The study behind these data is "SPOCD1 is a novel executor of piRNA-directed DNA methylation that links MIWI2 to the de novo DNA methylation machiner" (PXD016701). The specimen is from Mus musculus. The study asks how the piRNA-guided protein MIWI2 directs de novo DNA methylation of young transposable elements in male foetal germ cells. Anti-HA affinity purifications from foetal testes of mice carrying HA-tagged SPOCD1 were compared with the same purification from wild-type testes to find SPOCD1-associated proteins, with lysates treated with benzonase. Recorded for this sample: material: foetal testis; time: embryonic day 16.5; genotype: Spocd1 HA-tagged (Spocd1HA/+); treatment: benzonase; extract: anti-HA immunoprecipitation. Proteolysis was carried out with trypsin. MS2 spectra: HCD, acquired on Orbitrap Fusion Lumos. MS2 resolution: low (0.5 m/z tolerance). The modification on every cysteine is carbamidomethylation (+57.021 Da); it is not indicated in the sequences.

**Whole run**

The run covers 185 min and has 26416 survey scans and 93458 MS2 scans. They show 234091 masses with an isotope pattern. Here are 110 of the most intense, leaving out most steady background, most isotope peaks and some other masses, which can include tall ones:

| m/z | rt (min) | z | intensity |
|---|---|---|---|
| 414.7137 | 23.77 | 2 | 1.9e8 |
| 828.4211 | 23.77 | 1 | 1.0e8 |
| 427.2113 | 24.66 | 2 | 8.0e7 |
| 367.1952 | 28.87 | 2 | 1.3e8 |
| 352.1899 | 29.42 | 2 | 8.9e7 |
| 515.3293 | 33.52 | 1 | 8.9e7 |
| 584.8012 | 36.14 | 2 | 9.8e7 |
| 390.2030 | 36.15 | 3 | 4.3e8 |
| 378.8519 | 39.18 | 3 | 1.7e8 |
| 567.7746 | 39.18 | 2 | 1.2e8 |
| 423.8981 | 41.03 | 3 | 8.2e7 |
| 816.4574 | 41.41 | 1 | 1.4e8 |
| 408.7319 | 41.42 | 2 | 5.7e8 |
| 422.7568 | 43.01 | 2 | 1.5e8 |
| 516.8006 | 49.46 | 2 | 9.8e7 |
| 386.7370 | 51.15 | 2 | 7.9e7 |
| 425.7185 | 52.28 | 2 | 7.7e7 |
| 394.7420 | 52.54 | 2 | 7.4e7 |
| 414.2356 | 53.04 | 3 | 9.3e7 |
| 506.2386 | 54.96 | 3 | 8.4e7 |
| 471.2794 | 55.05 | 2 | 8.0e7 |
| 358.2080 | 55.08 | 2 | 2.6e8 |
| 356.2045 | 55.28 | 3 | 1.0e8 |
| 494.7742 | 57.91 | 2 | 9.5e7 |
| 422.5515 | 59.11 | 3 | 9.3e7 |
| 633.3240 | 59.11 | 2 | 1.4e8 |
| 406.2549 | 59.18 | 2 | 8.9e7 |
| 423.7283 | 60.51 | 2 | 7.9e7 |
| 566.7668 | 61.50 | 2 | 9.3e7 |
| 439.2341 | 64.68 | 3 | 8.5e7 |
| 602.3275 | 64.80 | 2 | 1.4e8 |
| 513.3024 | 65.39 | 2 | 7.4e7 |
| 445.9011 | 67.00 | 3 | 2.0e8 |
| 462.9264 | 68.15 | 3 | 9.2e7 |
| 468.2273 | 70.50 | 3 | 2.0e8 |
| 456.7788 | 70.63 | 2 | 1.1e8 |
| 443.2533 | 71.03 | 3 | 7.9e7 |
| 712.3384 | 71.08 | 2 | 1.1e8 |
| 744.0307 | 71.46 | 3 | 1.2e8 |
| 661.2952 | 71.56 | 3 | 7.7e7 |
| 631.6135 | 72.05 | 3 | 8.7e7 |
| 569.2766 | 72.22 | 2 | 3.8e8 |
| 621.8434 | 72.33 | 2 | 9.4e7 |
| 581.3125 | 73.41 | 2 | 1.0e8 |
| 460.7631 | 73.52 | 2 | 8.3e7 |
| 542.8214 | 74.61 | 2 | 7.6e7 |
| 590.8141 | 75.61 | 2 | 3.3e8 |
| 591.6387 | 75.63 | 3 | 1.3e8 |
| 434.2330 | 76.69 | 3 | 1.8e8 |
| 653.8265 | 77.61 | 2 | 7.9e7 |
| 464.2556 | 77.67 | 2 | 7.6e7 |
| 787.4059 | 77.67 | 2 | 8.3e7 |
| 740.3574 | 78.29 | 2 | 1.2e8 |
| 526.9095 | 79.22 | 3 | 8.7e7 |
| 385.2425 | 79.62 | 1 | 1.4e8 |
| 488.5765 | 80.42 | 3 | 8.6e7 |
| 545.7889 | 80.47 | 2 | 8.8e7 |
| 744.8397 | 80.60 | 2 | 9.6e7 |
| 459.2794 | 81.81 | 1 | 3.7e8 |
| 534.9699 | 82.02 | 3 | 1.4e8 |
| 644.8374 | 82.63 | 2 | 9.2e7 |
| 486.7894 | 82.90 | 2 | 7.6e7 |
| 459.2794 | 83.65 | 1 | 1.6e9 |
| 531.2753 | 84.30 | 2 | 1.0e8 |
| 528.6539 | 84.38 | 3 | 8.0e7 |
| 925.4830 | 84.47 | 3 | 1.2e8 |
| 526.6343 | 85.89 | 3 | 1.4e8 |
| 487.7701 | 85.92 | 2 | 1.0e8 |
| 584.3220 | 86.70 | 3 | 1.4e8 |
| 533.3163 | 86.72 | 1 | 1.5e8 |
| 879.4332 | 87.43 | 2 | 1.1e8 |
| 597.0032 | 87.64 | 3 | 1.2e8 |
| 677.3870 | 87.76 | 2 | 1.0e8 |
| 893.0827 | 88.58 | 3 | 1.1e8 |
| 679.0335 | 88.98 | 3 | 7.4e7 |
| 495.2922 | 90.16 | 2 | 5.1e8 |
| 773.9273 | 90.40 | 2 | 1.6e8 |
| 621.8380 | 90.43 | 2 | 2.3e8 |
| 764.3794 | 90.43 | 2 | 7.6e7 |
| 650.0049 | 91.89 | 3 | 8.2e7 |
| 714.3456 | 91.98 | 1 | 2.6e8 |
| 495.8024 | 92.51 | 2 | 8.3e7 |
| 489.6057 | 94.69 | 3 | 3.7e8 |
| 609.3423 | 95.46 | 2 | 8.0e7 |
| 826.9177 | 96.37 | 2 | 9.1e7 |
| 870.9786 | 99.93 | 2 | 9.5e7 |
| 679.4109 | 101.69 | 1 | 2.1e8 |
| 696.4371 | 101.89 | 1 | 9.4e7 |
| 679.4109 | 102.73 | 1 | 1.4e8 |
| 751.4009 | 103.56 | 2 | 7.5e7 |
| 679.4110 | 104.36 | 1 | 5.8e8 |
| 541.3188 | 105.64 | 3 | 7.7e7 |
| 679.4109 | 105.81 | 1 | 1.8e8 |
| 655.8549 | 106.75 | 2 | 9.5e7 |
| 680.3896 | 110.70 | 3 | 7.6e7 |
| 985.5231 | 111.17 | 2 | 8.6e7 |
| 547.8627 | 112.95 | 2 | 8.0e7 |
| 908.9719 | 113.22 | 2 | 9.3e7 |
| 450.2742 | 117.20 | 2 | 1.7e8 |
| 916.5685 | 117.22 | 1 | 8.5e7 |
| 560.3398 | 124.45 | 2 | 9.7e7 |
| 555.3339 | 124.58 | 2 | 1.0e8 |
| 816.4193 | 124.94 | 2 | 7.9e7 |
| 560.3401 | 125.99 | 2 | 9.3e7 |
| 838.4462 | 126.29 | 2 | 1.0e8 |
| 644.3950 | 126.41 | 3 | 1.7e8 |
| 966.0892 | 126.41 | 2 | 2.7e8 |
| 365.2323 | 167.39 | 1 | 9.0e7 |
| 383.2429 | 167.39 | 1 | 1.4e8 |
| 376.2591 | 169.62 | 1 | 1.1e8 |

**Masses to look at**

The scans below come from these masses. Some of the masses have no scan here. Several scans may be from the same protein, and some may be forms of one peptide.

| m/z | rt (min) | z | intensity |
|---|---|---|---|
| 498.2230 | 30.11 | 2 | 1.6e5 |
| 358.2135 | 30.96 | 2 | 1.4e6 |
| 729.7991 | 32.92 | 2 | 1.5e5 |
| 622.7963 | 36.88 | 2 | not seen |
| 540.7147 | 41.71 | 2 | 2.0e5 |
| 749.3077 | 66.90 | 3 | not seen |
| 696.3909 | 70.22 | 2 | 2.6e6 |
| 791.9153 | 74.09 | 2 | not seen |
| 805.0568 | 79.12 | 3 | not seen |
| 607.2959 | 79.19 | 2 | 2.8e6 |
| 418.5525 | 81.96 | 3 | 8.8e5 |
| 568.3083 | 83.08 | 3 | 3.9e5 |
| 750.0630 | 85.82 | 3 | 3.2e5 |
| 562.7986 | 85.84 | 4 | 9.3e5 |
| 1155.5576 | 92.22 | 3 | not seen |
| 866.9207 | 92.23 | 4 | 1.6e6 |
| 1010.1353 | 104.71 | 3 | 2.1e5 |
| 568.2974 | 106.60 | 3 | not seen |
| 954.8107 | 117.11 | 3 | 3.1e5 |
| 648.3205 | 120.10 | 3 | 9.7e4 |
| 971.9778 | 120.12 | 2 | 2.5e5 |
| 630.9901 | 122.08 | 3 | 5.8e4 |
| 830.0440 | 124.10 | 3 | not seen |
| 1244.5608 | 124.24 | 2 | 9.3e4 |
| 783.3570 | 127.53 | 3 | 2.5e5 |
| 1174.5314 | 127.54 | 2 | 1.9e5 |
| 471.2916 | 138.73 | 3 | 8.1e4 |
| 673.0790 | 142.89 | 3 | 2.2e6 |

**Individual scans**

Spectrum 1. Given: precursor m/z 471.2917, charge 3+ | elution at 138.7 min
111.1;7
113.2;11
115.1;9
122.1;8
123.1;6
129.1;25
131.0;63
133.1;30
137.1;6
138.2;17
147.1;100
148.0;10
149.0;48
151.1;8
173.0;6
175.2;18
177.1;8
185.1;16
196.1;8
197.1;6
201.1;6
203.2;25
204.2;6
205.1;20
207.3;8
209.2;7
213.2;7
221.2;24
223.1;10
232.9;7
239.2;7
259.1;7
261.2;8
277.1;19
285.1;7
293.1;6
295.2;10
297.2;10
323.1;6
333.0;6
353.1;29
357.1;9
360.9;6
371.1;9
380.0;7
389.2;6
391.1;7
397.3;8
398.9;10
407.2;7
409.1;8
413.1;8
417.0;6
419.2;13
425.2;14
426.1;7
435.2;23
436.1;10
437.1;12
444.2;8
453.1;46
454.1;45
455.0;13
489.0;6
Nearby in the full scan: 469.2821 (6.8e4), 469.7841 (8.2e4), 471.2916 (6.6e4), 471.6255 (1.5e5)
Best match: none found

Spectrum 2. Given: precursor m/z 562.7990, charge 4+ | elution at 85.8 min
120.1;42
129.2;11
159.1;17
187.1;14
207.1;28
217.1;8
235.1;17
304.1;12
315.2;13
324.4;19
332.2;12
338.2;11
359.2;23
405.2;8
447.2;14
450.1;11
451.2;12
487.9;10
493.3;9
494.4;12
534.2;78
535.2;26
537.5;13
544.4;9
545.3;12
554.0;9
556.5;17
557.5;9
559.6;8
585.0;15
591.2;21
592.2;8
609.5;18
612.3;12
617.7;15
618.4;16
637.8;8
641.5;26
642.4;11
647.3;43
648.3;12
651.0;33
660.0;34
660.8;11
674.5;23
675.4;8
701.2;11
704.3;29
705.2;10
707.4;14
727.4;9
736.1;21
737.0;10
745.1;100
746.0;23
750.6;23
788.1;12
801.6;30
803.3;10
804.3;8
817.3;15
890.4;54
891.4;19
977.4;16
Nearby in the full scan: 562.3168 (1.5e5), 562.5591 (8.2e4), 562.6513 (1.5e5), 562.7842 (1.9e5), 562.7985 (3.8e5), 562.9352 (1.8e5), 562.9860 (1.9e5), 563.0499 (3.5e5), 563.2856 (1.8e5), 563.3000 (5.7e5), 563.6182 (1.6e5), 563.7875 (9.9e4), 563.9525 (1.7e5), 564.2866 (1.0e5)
Best match: GKEFSGRPQMVTLGLLSDQGK
Assignment confidence: 99%
Protein: Steroid 17-alpha-hydroxylase/17,20 lyase (Cyp17a1, P27786)
Assigned peaks:
immonium F 120.1
y2-NH3 187.1
b3 315.2
y6 2+ 324.4
y3 332.2
y4 447.2
b9 2+ 494.4
y5 534.2
y5 13C 535.2
b11 2+ 609.5
y6 647.3
y6 13C 648.3
b12-H2O 2+ 651.0
b12 2+ 660.0
b14 2+ 745.1
b15 2+ 801.6
y8 817.3

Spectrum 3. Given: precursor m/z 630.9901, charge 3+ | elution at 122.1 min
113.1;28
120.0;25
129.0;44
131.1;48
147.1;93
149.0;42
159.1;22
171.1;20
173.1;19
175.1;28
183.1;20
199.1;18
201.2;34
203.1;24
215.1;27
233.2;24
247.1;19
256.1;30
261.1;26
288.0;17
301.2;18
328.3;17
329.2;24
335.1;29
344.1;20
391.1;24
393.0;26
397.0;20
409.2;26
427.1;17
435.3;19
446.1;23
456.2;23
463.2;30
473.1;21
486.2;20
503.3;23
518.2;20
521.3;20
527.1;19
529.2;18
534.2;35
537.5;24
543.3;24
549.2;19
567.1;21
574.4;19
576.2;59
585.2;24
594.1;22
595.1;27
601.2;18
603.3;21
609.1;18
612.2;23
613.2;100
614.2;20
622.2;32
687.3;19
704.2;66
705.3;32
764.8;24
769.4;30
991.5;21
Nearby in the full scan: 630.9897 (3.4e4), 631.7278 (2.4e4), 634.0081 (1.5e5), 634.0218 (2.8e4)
Best match: MTLPWGTLSSLQLQCR
Assignment confidence: 99%
Protein: Lysine-specific demethylase 9 (Rsbn1, Q80T69)
Assigned peaks:
immonium W 159.1
y1 175.1
y2 335.1
y6 2+ 409.2
y3-NH3 446.1
y3 463.2
y4 576.2
y10 2+ 603.3
y5 704.2
y5 13C 705.3
b7-H2O 769.4
y8 991.5

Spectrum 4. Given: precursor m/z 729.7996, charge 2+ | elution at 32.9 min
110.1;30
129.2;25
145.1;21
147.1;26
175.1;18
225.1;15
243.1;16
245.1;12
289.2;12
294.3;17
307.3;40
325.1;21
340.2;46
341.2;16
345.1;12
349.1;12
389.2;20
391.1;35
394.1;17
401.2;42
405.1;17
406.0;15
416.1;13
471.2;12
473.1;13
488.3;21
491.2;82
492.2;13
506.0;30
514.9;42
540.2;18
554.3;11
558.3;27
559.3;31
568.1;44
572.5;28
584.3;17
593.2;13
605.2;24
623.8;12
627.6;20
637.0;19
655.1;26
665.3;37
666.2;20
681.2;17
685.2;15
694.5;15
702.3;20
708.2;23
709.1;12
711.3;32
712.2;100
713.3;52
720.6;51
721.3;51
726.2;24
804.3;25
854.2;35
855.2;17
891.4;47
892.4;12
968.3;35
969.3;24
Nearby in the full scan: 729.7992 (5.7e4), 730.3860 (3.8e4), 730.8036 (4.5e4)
Best match: (+42.01)-GSEDHSAQNPSCK
Assignment confidence: 99%
Protein: Lysine-specific demethylase 4B (Kdm4b, Q91VY5)
Assigned peaks:
immonium H 110.1
y1 147.1
y2 307.3
y3 394.1
y4 491.2
y4 13C 492.2
y9 2+ 514.9
a5 540.2
b5 568.1
y5 605.2
b6 655.1
b7-H2O 708.2
b7-H2O 13C 709.1
parent-H2O 2+ 720.6
b7 726.2
y7 804.3
b8 854.2
b8 13C 855.2
y8 891.4
y8 13C 892.4
b9 968.3
b9 13C 969.3

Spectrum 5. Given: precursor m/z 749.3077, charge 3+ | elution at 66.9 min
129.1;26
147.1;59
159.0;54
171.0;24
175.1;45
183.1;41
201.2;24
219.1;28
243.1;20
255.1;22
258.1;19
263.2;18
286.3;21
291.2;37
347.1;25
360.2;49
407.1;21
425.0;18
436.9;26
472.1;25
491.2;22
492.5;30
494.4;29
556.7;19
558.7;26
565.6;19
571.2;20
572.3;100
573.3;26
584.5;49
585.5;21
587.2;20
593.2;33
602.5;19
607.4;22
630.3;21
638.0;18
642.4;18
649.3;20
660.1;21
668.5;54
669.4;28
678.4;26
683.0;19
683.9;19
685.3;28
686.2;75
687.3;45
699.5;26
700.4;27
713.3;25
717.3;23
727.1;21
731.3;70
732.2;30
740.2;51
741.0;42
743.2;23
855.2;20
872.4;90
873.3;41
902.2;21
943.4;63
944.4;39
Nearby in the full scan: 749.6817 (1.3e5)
Best match: GQYECSCTPGFSGKDCQHK
Assignment confidence: 90%
Protein: Protein delta homolog 1 (Dlk1, Q09163)
Assigned peaks:
y1-H2O 129.1
y1 147.1
y7 2+ 436.9
b10 2+ 571.2
y4 572.3
y4 13C 573.3
y7 872.4
y7 13C 873.3

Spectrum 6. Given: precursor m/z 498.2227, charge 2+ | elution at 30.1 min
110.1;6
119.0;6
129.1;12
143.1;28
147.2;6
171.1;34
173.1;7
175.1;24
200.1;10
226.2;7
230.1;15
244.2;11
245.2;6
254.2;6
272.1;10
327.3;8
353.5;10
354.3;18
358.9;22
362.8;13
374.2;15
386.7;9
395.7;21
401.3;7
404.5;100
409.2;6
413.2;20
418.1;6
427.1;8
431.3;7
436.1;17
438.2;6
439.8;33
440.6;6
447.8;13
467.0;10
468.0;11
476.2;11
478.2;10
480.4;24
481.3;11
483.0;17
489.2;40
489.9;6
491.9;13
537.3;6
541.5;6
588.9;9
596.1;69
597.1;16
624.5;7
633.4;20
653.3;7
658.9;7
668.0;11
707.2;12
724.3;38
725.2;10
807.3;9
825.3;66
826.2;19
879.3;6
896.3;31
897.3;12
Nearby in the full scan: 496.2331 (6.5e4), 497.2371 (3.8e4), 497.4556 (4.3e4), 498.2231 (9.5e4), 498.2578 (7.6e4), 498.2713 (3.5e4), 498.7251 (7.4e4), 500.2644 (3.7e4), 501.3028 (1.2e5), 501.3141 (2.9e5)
Best match: VATQCTCR
Assignment confidence: 99%
Protein: Lysine-specific demethylase 4B (Kdm4b, Q91VY5)
Assigned peaks:
a2 143.1
b2 171.1
y1 175.1
a3 244.2
b3-H2O 254.2
b3 272.1
y5 2+ 362.8
y6 2+ 413.2
y3-H2O 418.1
y3 436.1
y7-H2O 2+ 439.8
parent-H2O 2+ 489.2
y4 596.1
y4 13C 597.1
y5-NH3 707.2
y5 724.3
y5 13C 725.2
y6 825.3
y6 13C 826.2
y7-NH3 879.3
y7 896.3
y7 13C 897.3

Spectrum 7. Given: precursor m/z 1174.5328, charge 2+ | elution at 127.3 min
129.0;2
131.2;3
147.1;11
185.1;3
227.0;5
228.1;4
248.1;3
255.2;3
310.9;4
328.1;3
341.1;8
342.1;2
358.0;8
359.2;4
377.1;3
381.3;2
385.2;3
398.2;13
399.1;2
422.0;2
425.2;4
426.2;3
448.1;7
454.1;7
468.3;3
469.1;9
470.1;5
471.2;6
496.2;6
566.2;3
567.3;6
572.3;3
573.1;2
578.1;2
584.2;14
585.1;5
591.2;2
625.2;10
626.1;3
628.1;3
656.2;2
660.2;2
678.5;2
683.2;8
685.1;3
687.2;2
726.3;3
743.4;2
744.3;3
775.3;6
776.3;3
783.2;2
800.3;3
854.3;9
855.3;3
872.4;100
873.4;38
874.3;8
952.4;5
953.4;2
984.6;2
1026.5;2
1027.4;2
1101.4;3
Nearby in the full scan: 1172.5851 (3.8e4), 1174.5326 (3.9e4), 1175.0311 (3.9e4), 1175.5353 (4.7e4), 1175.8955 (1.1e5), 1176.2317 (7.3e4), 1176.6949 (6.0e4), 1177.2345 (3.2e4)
Best match: (+42.01)-ALNGADVDDFTWEPPTEAETK
Assignment confidence: 99%
Protein: Protein ZNRD2 (Znrd2, P56873)
Assigned peaks:
y1 147.1
b2 227.0
y2 248.1
b3 341.1
y3 377.1
b4-NH3 381.3
b4 398.2
b4 13C 399.1
y4 448.1
b5 469.1
b6-H2O 566.2
b6-NH3 567.3
b6 584.2
b6 13C 585.1
y6-H2O 660.2
b7 683.2
y7 775.3
y7 13C 776.3
y8-H2O 854.3
y8 872.4
y8 13C 873.4

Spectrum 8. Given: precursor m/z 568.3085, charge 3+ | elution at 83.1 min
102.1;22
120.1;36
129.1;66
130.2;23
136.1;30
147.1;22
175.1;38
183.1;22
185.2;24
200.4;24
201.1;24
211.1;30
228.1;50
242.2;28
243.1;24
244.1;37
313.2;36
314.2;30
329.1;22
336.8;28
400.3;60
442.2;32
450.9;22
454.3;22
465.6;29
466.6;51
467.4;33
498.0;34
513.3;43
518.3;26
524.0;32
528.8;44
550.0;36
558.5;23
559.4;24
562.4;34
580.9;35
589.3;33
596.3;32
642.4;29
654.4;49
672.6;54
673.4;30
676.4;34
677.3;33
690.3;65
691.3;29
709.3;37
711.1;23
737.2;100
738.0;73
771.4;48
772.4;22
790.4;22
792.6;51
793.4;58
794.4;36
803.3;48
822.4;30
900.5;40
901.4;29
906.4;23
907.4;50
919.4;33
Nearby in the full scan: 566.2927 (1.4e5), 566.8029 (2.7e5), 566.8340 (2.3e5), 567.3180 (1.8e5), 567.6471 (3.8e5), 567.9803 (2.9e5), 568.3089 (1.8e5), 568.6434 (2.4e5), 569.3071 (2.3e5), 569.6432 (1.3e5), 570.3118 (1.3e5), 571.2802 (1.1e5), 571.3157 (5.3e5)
Best match: RGDIFTLEEELPKR
Assignment confidence: 99%
Protein: Lysine-specific demethylase 4B (Kdm4b, Q91VY5)
Assigned peaks:
immonium F 120.1
a1 129.1
y1 175.1
b3 329.1
y3 400.3
b4 442.2
y7 2+ 450.9
b8 2+ 466.6
y4 513.3
parent-H2O 3+ 562.4
b5 589.3
b10 2+ 596.3
y5 642.4
b6 690.3
b6 13C 691.3
y6 771.4
y6 13C 772.4
b7 803.3
y7 900.5
y7 13C 901.4

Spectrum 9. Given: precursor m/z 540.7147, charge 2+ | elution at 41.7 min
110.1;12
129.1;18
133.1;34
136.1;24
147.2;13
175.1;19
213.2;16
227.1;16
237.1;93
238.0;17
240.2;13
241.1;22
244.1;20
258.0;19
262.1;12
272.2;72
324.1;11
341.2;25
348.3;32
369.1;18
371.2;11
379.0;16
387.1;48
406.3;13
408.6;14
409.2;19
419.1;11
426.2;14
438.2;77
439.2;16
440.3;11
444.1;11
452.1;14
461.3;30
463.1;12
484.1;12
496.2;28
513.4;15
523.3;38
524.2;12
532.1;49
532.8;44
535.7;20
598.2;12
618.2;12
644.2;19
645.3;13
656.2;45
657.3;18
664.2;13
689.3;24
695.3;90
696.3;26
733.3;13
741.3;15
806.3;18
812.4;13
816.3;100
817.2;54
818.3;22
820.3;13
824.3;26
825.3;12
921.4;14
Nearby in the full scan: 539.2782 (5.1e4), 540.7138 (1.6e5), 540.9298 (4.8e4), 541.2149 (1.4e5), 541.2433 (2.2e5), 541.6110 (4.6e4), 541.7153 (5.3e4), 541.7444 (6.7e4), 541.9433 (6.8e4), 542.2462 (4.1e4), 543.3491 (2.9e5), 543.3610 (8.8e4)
Best match: TYCCGTYR
Assignment confidence: 80%
Other candidates: something unlisted, 20%
Protein: Lysine-specific demethylase 9 (Rsbn1, Q80T69), if the peptide is right
Assigned peaks:
immonium Y 136.1
y1 175.1
a2 237.1
y6 2+ 408.6
y4 496.2
parent-H2O 2+ 532.1
y5 656.2
y5 13C 657.3
y6 816.3
y6 13C 817.2

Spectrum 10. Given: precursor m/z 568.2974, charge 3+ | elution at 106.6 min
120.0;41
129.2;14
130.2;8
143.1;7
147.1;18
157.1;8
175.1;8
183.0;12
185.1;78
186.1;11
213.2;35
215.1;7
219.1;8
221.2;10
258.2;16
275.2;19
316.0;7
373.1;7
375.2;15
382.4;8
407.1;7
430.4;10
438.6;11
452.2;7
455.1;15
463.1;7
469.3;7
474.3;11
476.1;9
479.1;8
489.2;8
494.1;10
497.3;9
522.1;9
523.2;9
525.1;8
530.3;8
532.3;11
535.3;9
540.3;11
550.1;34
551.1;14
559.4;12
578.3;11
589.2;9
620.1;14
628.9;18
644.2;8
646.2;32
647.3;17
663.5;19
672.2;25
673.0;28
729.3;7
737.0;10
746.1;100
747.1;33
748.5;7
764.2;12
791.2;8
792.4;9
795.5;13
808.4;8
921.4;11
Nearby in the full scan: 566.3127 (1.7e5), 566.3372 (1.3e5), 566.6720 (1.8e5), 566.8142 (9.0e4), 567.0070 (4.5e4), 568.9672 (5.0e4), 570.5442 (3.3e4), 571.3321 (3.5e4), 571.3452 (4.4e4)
Best match: LVFSTFSLFRDDQK
Assignment confidence: 99%
Protein: Steroid 17-alpha-hydroxylase/17,20 lyase (Cyp17a1, P27786)
Assigned peaks:
immonium F 120.0
y1 147.1
a2 185.1
b2 213.2
y2-NH3 258.2
y2 275.2
y3-NH3 373.1
b9 2+ 522.1
b5-H2O 530.3
y9 2+ 578.3
y10 2+ 628.9
y11 2+ 672.2
y12 2+ 746.1
y13 2+ 795.5
y6 808.4
y7 921.4

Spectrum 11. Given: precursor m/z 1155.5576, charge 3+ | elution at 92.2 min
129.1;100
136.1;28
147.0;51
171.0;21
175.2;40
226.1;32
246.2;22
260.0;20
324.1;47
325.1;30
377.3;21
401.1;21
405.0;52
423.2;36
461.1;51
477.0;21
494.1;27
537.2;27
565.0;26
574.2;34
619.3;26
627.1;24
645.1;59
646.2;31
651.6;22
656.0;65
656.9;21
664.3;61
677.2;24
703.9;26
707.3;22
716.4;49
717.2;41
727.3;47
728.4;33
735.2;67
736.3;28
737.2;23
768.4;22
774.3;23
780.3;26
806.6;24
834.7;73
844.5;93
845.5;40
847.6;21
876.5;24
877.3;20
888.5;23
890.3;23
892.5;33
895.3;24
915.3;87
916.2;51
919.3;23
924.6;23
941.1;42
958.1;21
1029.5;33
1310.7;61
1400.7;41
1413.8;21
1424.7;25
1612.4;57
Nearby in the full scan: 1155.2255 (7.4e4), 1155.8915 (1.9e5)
Best match: KIYCVACQELDSDVDKDNPALNAQAALSQAR picked at isotope +1
Assignment confidence: 90%
Protein: Protein ZNRD2 (Znrd2, P56873)
Assigned peaks:
immonium Y 136.1
y1 175.2
y2 246.2
b3 405.0
y4 461.1
a4 537.2
b4 565.0
y5 574.2
y6-H2O 627.1
y6 645.1
y6 13C 646.2
y13 2+ 656.0
b5 664.3
a6 707.3
y7 716.4
b6 735.2
b6 13C 736.3
y16 2+ 834.7
y8 844.5
y8 13C 845.5
b15-NH3 2+ or b15-H2O 2+ 890.3
b7 895.3
y9 915.3
y9 13C 916.2
y18 2+ 941.1
y10 1029.5
y13 or b23 2+ 1310.7
y26 2+ 1400.7
y14 1424.7

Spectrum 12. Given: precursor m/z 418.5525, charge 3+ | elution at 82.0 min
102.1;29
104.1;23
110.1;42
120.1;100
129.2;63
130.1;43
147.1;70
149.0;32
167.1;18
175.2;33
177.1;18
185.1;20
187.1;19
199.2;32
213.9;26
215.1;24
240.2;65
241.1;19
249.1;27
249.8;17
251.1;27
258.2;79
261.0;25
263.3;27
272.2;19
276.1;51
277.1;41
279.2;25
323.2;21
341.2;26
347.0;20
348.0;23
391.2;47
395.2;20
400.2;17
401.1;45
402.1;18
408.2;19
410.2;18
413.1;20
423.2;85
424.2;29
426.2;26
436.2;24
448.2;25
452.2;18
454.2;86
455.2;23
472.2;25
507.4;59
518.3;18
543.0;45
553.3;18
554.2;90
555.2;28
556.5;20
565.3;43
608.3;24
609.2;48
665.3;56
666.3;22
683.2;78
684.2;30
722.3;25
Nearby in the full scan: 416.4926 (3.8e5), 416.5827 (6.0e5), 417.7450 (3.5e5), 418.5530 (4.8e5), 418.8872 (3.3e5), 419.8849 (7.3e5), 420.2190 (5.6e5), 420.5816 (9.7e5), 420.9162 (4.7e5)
Best match: EKTLVEMFEK
Assignment confidence: 98%
Protein: Steroid 17-alpha-hydroxylase/17,20 lyase (Cyp17a1, P27786)
Assigned peaks:
a1 102.1
immonium M 104.1
immonium F 120.1
y1 147.1
b2 258.2
y2 276.1
y3 423.2
y3 13C 424.2
y7 2+ 448.2
b4-H2O 454.2
b4-H2O 13C 455.2
b4 472.2
b5-H2O 553.3
y4 554.2
y4 13C 555.2
y5 683.2
y5 13C 684.2

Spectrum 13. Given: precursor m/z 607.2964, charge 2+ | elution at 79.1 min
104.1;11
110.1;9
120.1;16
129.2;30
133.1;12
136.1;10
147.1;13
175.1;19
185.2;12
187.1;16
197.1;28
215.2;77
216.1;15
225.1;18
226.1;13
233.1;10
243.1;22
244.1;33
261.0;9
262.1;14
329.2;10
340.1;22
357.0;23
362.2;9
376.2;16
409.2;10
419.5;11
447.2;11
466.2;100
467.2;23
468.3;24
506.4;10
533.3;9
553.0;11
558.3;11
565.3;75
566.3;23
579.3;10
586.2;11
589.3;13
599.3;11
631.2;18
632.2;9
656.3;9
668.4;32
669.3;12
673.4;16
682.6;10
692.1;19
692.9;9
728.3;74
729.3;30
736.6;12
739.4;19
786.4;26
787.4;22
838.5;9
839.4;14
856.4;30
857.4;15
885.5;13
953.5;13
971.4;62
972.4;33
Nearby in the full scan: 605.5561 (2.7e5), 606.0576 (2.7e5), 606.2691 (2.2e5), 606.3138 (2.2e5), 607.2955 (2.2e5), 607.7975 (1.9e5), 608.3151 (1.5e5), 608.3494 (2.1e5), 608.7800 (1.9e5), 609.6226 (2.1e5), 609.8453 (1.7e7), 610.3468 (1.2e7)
Best match: EIDQYVGFSR
Assignment confidence: 99%
Protein: Steroid 17-alpha-hydroxylase/17,20 lyase (Cyp17a1, P27786)
Assigned peaks:
immonium F 120.1
immonium Y 136.1
y1 175.1
a2 215.2
b2-H2O 225.1
b2 243.1
y2-H2O 244.1
y2 262.1
b3-H2O 340.1
y3 409.2
y4 466.2
y4 13C 467.2
b4-H2O 468.3
y5 565.3
y5 13C 566.3
b5-H2O 631.2
y6 728.3
y6 13C 729.3
y7-H2O 838.5
y7-NH3 839.4
y7 856.4
y7 13C 857.4
y8 971.4
y8 13C 972.4

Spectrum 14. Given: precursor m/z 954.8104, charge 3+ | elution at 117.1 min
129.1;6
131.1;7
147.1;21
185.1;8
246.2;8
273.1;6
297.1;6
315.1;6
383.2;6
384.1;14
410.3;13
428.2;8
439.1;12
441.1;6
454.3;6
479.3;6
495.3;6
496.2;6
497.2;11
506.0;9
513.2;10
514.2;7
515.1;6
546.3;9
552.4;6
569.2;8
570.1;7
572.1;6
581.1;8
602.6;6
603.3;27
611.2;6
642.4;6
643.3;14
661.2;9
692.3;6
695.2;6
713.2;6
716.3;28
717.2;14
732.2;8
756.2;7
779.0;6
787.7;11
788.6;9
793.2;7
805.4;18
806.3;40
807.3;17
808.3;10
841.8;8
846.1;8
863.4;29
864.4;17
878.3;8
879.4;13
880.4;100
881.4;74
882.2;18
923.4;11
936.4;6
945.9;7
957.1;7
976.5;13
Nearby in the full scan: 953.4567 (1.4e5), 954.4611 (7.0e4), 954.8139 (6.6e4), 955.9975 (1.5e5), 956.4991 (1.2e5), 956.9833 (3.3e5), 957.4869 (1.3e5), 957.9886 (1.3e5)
Best match: GGLSLLSQADSEEPSAQGSALFLGGNEVK picked at isotope +1
Assignment confidence: 90%
Protein: Erythroid differentiation-related factor 1 (Edrf1, Q6GQV7)
Assigned peaks:
y1-H2O 129.1
y1 147.1
y2 246.2
b4-H2O 297.1
b4 315.1
b5-H2O 410.3
b5 428.2
y5 546.3
y6 603.3
y7 716.3
y7 13C 717.2
y16 2+ 787.7
y8 863.4
y9 976.5

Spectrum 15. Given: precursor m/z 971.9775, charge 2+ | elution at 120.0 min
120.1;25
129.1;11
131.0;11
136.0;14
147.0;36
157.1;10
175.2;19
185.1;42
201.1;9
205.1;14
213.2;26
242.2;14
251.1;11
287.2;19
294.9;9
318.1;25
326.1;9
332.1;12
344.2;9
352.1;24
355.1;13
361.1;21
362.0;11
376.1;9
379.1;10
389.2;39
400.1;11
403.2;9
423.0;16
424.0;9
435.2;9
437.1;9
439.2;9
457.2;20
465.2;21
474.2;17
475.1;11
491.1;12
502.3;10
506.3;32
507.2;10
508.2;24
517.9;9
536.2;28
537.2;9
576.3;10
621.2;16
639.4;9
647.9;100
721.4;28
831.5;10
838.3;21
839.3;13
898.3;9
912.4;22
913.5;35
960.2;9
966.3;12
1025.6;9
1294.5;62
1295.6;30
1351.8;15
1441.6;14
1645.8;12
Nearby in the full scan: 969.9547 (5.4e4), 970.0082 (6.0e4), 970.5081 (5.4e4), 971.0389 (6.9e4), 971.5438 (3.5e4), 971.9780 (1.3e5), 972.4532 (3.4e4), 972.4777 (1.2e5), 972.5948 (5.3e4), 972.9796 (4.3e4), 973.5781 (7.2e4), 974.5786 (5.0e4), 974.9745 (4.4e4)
Best match: LAIGFFPGSSQGCDAFLR
Assignment confidence: 99%
Protein: Lysine-specific demethylase 4B (Kdm4b, Q91VY5)
Assigned peaks:
immonium F 120.1
a2 or y1-H2O 157.1
y1 175.2
b2 185.1
b4 355.1
y3 435.2
a5 474.2
b5 502.3
y4 506.3
y4 13C 507.2
y5 621.2
y12 2+ 647.9
y13 2+ 721.4
y7 838.3
y7 13C 839.3
y8 966.3
y12 1294.5
y12 13C 1295.6
y13 1441.6
y15 1645.8

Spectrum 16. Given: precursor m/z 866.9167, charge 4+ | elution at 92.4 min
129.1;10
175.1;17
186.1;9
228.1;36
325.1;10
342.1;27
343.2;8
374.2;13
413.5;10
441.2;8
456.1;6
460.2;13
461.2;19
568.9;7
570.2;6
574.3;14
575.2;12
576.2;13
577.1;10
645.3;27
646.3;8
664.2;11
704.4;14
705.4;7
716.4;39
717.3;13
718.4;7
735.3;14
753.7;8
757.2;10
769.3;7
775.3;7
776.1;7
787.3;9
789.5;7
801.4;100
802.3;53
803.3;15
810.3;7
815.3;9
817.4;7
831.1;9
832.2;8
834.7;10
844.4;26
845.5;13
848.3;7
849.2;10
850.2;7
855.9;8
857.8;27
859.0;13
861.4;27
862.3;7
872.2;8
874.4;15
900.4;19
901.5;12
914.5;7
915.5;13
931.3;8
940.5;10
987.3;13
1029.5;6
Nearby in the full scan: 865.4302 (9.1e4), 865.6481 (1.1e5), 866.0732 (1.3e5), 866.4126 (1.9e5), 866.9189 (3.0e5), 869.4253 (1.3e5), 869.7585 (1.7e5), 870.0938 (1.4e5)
Best match: KIYCVACQELDSDVDKDN(+0.98)PALNAQAALSQAR
Assignment confidence: 65%
Other candidates: KIYCVACQ(+0.98)ELDSDVDKDNPALNAQAALSQAR, 15%; KIYCVACQELDSDVDKDNPALNAQAALSQAR picked at isotope +1, 10%; KIYCVACQELDSDVDKDNPALN(+0.98)AQAALSQAR, 5%
Protein: Protein ZNRD2 (Znrd2, P56873)
Assigned peaks (best match):
y1 175.1
y2-H2O 228.1
y3 374.2
y4 461.2
y5 574.3
y6 645.3
b5 664.2
y7 716.4
b6 735.3
y8 844.4
y8 13C 845.5
y9 915.5
y10 1029.5

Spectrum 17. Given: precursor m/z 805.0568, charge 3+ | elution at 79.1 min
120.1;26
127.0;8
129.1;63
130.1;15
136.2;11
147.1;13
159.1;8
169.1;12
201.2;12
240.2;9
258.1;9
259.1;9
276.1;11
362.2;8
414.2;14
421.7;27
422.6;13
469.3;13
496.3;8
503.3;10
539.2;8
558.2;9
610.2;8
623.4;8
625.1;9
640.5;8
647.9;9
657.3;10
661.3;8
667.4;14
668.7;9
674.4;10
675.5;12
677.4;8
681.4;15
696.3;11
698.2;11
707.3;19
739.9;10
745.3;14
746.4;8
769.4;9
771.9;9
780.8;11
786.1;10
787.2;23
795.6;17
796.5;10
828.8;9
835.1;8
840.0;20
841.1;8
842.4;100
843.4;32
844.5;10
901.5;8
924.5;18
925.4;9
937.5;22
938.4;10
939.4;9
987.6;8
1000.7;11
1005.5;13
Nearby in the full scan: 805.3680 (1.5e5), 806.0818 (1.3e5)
Best match: EKGSSSVEEEAFQYPAQQASLK
Assignment confidence: 90%
Protein: High mobility group protein 2-like 1 (Hmgxb4, Q80Y32)
Assigned peaks:
immonium F 120.1
y1 147.1
b2 258.1
y8 2+ 421.7
y9 2+ 503.3
b6-H2O or b11-H2O 2+ 558.2
b7-H2O or y6-NH3 657.3
y6 674.4
y7 745.3
y7 13C 746.4
b15 2+ 835.1
y8 842.4
y8 13C 843.4
y9-H2O 987.6
y9 1005.5

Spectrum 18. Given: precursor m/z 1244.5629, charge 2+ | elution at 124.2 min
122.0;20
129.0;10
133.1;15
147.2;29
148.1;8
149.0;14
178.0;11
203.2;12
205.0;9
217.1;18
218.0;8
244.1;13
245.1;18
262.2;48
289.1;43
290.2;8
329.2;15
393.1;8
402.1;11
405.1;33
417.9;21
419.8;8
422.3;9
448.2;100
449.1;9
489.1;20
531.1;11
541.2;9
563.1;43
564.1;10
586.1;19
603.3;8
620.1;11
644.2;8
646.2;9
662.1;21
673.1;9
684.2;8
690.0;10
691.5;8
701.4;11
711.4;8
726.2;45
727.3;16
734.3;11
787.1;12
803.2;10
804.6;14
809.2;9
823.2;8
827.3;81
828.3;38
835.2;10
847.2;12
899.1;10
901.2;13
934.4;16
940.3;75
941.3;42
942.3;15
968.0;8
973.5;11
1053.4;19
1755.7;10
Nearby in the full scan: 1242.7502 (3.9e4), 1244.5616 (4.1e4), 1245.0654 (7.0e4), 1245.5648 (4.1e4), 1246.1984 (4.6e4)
Best match: MICQEANSLCDLILTYDGESR
Assignment confidence: 99%
Protein: Steroid 17-alpha-hydroxylase/17,20 lyase (Cyp17a1, P27786)
Assigned peaks:
a2 217.1
y2-H2O 244.1
b2 245.1
y2 262.2
b3 405.1
y4 448.2
y4 13C 449.1
y5 563.1
y5 13C 564.1
b5-H2O 644.2
b5 662.1
y6 726.2
y6 13C 727.3
y7-H2O 809.2
y7 827.3
y7 13C 828.3
b7 847.2
b8 934.4
y8 940.3
y8 13C 941.3
y9 1053.4
y15 1755.7

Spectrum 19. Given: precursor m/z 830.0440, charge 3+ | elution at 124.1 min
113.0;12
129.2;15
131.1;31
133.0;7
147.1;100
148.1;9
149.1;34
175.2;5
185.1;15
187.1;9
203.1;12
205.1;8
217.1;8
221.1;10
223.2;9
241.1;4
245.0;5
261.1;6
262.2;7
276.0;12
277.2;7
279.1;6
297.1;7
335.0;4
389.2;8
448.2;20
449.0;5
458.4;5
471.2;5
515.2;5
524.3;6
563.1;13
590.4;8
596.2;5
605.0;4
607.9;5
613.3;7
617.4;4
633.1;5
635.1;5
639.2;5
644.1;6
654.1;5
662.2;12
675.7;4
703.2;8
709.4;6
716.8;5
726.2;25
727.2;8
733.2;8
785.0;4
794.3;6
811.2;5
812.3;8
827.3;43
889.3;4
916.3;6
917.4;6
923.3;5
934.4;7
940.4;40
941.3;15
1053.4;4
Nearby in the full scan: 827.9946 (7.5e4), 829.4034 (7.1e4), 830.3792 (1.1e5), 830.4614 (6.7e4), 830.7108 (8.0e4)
Same neutral mass as scan 18, in a different charge state and at about the same time. Recurring here: that scan's b8, y2, y4, y5, y6, y7, y8 and y9.
Best match: MICQEANSLCDLILTYDGESR
Assignment confidence: 99%
Protein: Steroid 17-alpha-hydroxylase/17,20 lyase (Cyp17a1, P27786)
Assigned peaks:
y1 175.2
b3 2+ 203.1
a2 217.1
y2 262.2
y4 448.2
y4 13C 449.0
y5 563.1
b5 662.2
y6 726.2
y6 13C 727.2
b6 733.2
y14-H2O 2+ 812.3
y7 827.3
b8-H2O 916.3
y8-NH3 923.3
b8 934.4
y8 940.4
y8 13C 941.3
y9 1053.4

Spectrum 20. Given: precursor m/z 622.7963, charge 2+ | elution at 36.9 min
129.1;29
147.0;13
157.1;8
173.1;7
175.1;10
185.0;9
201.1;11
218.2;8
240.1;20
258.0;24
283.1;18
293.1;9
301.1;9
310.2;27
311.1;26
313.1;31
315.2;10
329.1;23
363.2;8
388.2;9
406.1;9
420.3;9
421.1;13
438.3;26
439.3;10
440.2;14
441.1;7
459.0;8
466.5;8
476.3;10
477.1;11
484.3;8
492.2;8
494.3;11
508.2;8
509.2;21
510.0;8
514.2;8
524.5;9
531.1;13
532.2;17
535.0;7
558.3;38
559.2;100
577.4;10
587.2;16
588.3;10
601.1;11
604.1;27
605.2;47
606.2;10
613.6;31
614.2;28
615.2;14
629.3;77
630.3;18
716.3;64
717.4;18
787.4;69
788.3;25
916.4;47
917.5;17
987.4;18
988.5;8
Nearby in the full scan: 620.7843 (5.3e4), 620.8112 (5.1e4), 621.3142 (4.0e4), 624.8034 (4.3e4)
Best match: EAGAEASPSGAAAR
Assignment confidence: 99%
Protein: Erythroid differentiation-related factor 1 (Edrf1, Q6GQV7)
Assigned peaks:
y1-H2O 157.1
a2 173.1
y1 175.1
b2 201.1
b3-H2O 240.1
b3 258.0
a4 301.1
y7 2+ 315.2
b4 329.1
y4 388.2
b5-H2O 440.2
y11 2+ 494.3
y6 532.2
y13 2+ 558.3
parent-H2O 2+ 613.6
y7 629.3
y7 13C 630.3
y8 716.3
y8 13C 717.4
y9 787.4
y9 13C 788.3
y10 916.4
y10 13C 917.5
y11 987.4
y11 13C 988.5

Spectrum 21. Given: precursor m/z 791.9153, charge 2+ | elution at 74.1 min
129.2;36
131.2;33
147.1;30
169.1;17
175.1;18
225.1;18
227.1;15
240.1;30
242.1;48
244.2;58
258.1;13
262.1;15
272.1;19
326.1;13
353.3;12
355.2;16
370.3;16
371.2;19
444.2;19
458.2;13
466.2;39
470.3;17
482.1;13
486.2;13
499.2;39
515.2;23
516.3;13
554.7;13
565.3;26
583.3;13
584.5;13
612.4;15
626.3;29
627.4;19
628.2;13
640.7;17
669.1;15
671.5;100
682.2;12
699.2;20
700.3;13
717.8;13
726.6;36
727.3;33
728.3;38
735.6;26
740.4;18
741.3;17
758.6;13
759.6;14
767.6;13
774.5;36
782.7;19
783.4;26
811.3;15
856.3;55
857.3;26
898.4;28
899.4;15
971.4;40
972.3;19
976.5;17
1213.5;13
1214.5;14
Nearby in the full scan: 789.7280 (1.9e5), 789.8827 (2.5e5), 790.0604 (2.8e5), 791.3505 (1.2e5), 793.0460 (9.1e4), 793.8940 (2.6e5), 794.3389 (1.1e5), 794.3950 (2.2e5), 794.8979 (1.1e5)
Against scan 13, the neutral mass is about 369.24 Da heavier. Shared peaks include that scan's y1, y2, y4, y5, y6, y7 and y8. Moved by the same mass: scan 13's b2 to 612.4 (b5 here).
Best match: IQKEIDQYVGFSR
Assignment confidence: 99%
Protein: Steroid 17-alpha-hydroxylase/17,20 lyase (Cyp17a1, P27786)
Assigned peaks:
y1 175.1
b2-NH3 225.1
b2 242.1
y2 262.1
b3 370.3
y4 466.2
b4-NH3 482.1
y8 2+ 486.2
b4 499.2
y5 565.3
b5 612.4
y11 2+ 671.5
b6 727.3
y6 728.3
y12 2+ 735.6
y7 856.3
y7 13C 857.3
y8 971.4
y8 13C 972.3
y10 1213.5

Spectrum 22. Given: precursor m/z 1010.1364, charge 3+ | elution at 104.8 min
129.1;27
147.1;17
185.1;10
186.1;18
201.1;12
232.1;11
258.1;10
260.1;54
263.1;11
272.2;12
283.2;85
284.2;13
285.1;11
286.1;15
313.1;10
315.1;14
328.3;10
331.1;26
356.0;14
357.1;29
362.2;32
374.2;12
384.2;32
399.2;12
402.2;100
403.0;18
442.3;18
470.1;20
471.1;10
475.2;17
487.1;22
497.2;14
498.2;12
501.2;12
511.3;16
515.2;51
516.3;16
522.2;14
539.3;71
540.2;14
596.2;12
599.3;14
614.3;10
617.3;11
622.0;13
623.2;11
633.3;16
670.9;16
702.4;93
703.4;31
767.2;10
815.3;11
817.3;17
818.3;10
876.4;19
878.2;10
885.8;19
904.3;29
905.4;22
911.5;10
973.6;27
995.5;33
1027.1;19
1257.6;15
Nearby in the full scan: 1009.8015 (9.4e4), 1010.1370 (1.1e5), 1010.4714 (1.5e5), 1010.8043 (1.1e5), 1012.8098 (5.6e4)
Best match: KELVEECDQPKNDEATPAADSSPNLNR picked at isotope +1
Assignment confidence: 30%
Other candidates: something unlisted, 70%
Protein: Erythroid differentiation-related factor 1 (Edrf1, Q6GQV7), if the peptide is right
Assigned peaks:
b3 2+ 186.1
b2 258.1
y3-H2O 384.2
y3 402.2
y3 13C 403.0
b4 470.1
y5-NH3 or b15 3+ 596.2
b5 599.3
y12 2+ 622.0
y9 973.6

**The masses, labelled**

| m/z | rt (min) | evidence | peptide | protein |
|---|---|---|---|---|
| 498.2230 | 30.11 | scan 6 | VATQCTCR | Kdm4b |
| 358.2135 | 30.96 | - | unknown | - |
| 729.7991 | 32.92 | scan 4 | (+42.01)-GSEDHSAQNPSCK | Kdm4b |
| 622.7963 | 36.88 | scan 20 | EAGAEASPSGAAAR | Edrf1 |
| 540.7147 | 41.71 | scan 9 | TYCCGTYR (uncertain) | Rsbn1, if the peptide is right |
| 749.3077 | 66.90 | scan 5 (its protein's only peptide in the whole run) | GQYECSCTPGFSGKDCQHK | Dlk1 (rests on one peptide) |
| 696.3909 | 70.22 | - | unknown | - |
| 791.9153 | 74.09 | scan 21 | IQKEIDQYVGFSR | Cyp17a1 |
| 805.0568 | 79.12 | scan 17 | EKGSSSVEEEAFQYPAQQASLK | Hmgxb4 |
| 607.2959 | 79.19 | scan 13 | EIDQYVGFSR | Cyp17a1 |
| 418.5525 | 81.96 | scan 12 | EKTLVEMFEK | Cyp17a1 |
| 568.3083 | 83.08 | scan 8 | RGDIFTLEEELPKR | Kdm4b |
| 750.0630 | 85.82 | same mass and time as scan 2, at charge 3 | GKEFSGRPQMVTLGLLSDQGK | Cyp17a1 |
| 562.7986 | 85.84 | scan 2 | GKEFSGRPQMVTLGLLSDQGK | Cyp17a1 |
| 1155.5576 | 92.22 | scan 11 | KIYCVACQELDSDVDKDNPALNAQAALSQAR picked at isotope +1 | Znrd2 |
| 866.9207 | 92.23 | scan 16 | KIYCVACQELDSDVDKDN(+0.98)PALNAQAALSQAR (modification uncertain) | Znrd2 |
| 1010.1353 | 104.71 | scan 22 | KELVEECDQPKNDEATPAADSSPNLNR picked at isotope +1 (only a guess) | Edrf1, if the peptide is right |
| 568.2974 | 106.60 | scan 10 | LVFSTFSLFRDDQK | Cyp17a1 |
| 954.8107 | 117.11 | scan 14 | GGLSLLSQADSEEPSAQGSALFLGGNEVK picked at isotope +1 | Edrf1 |
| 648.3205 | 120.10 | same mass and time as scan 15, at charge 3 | LAIGFFPGSSQGCDAFLR | Kdm4b |
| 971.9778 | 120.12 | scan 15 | LAIGFFPGSSQGCDAFLR | Kdm4b |
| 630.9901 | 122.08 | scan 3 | MTLPWGTLSSLQLQCR | Rsbn1 |
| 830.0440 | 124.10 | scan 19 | MICQEANSLCDLILTYDGESR | Cyp17a1 |
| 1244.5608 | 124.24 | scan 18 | MICQEANSLCDLILTYDGESR | Cyp17a1 |
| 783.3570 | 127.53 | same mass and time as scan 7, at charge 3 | (+42.01)-ALNGADVDDFTWEPPTEAETK | Znrd2 |
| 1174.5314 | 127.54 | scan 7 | (+42.01)-ALNGADVDDFTWEPPTEAETK | Znrd2 |
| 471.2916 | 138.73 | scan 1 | unknown | - |
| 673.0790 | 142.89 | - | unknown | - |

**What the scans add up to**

- Scans 2, 10, 12, 13, 18, 19 and 21: 6 peptides of Steroid 17-alpha-hydroxylase/17,20 lyase (Cyp17a1, P27786). These scans cover residues 90-110, 127-140, 144-164, 239-248 and 327-339 of its 507 residues.
- Scans 4, 6, 8 and 15: 4 peptides of Lysine-specific demethylase 4B (Kdm4b, Q91VY5). These scans cover residues 2-14, 223-240, 303-310 and 1008-1021 of its 1086 residues.
- Scans 7, 11 and 16: 2 peptides of Protein ZNRD2 (Znrd2, P56873). These scans cover residues 2-22 and 67-97 of its 199 residues.
- Scans 14 and 20: 2 peptides of Erythroid differentiation-related factor 1 (Edrf1, Q6GQV7). These scans cover residues 6-48 of its 1239 residues. Scan 22 may belong here too.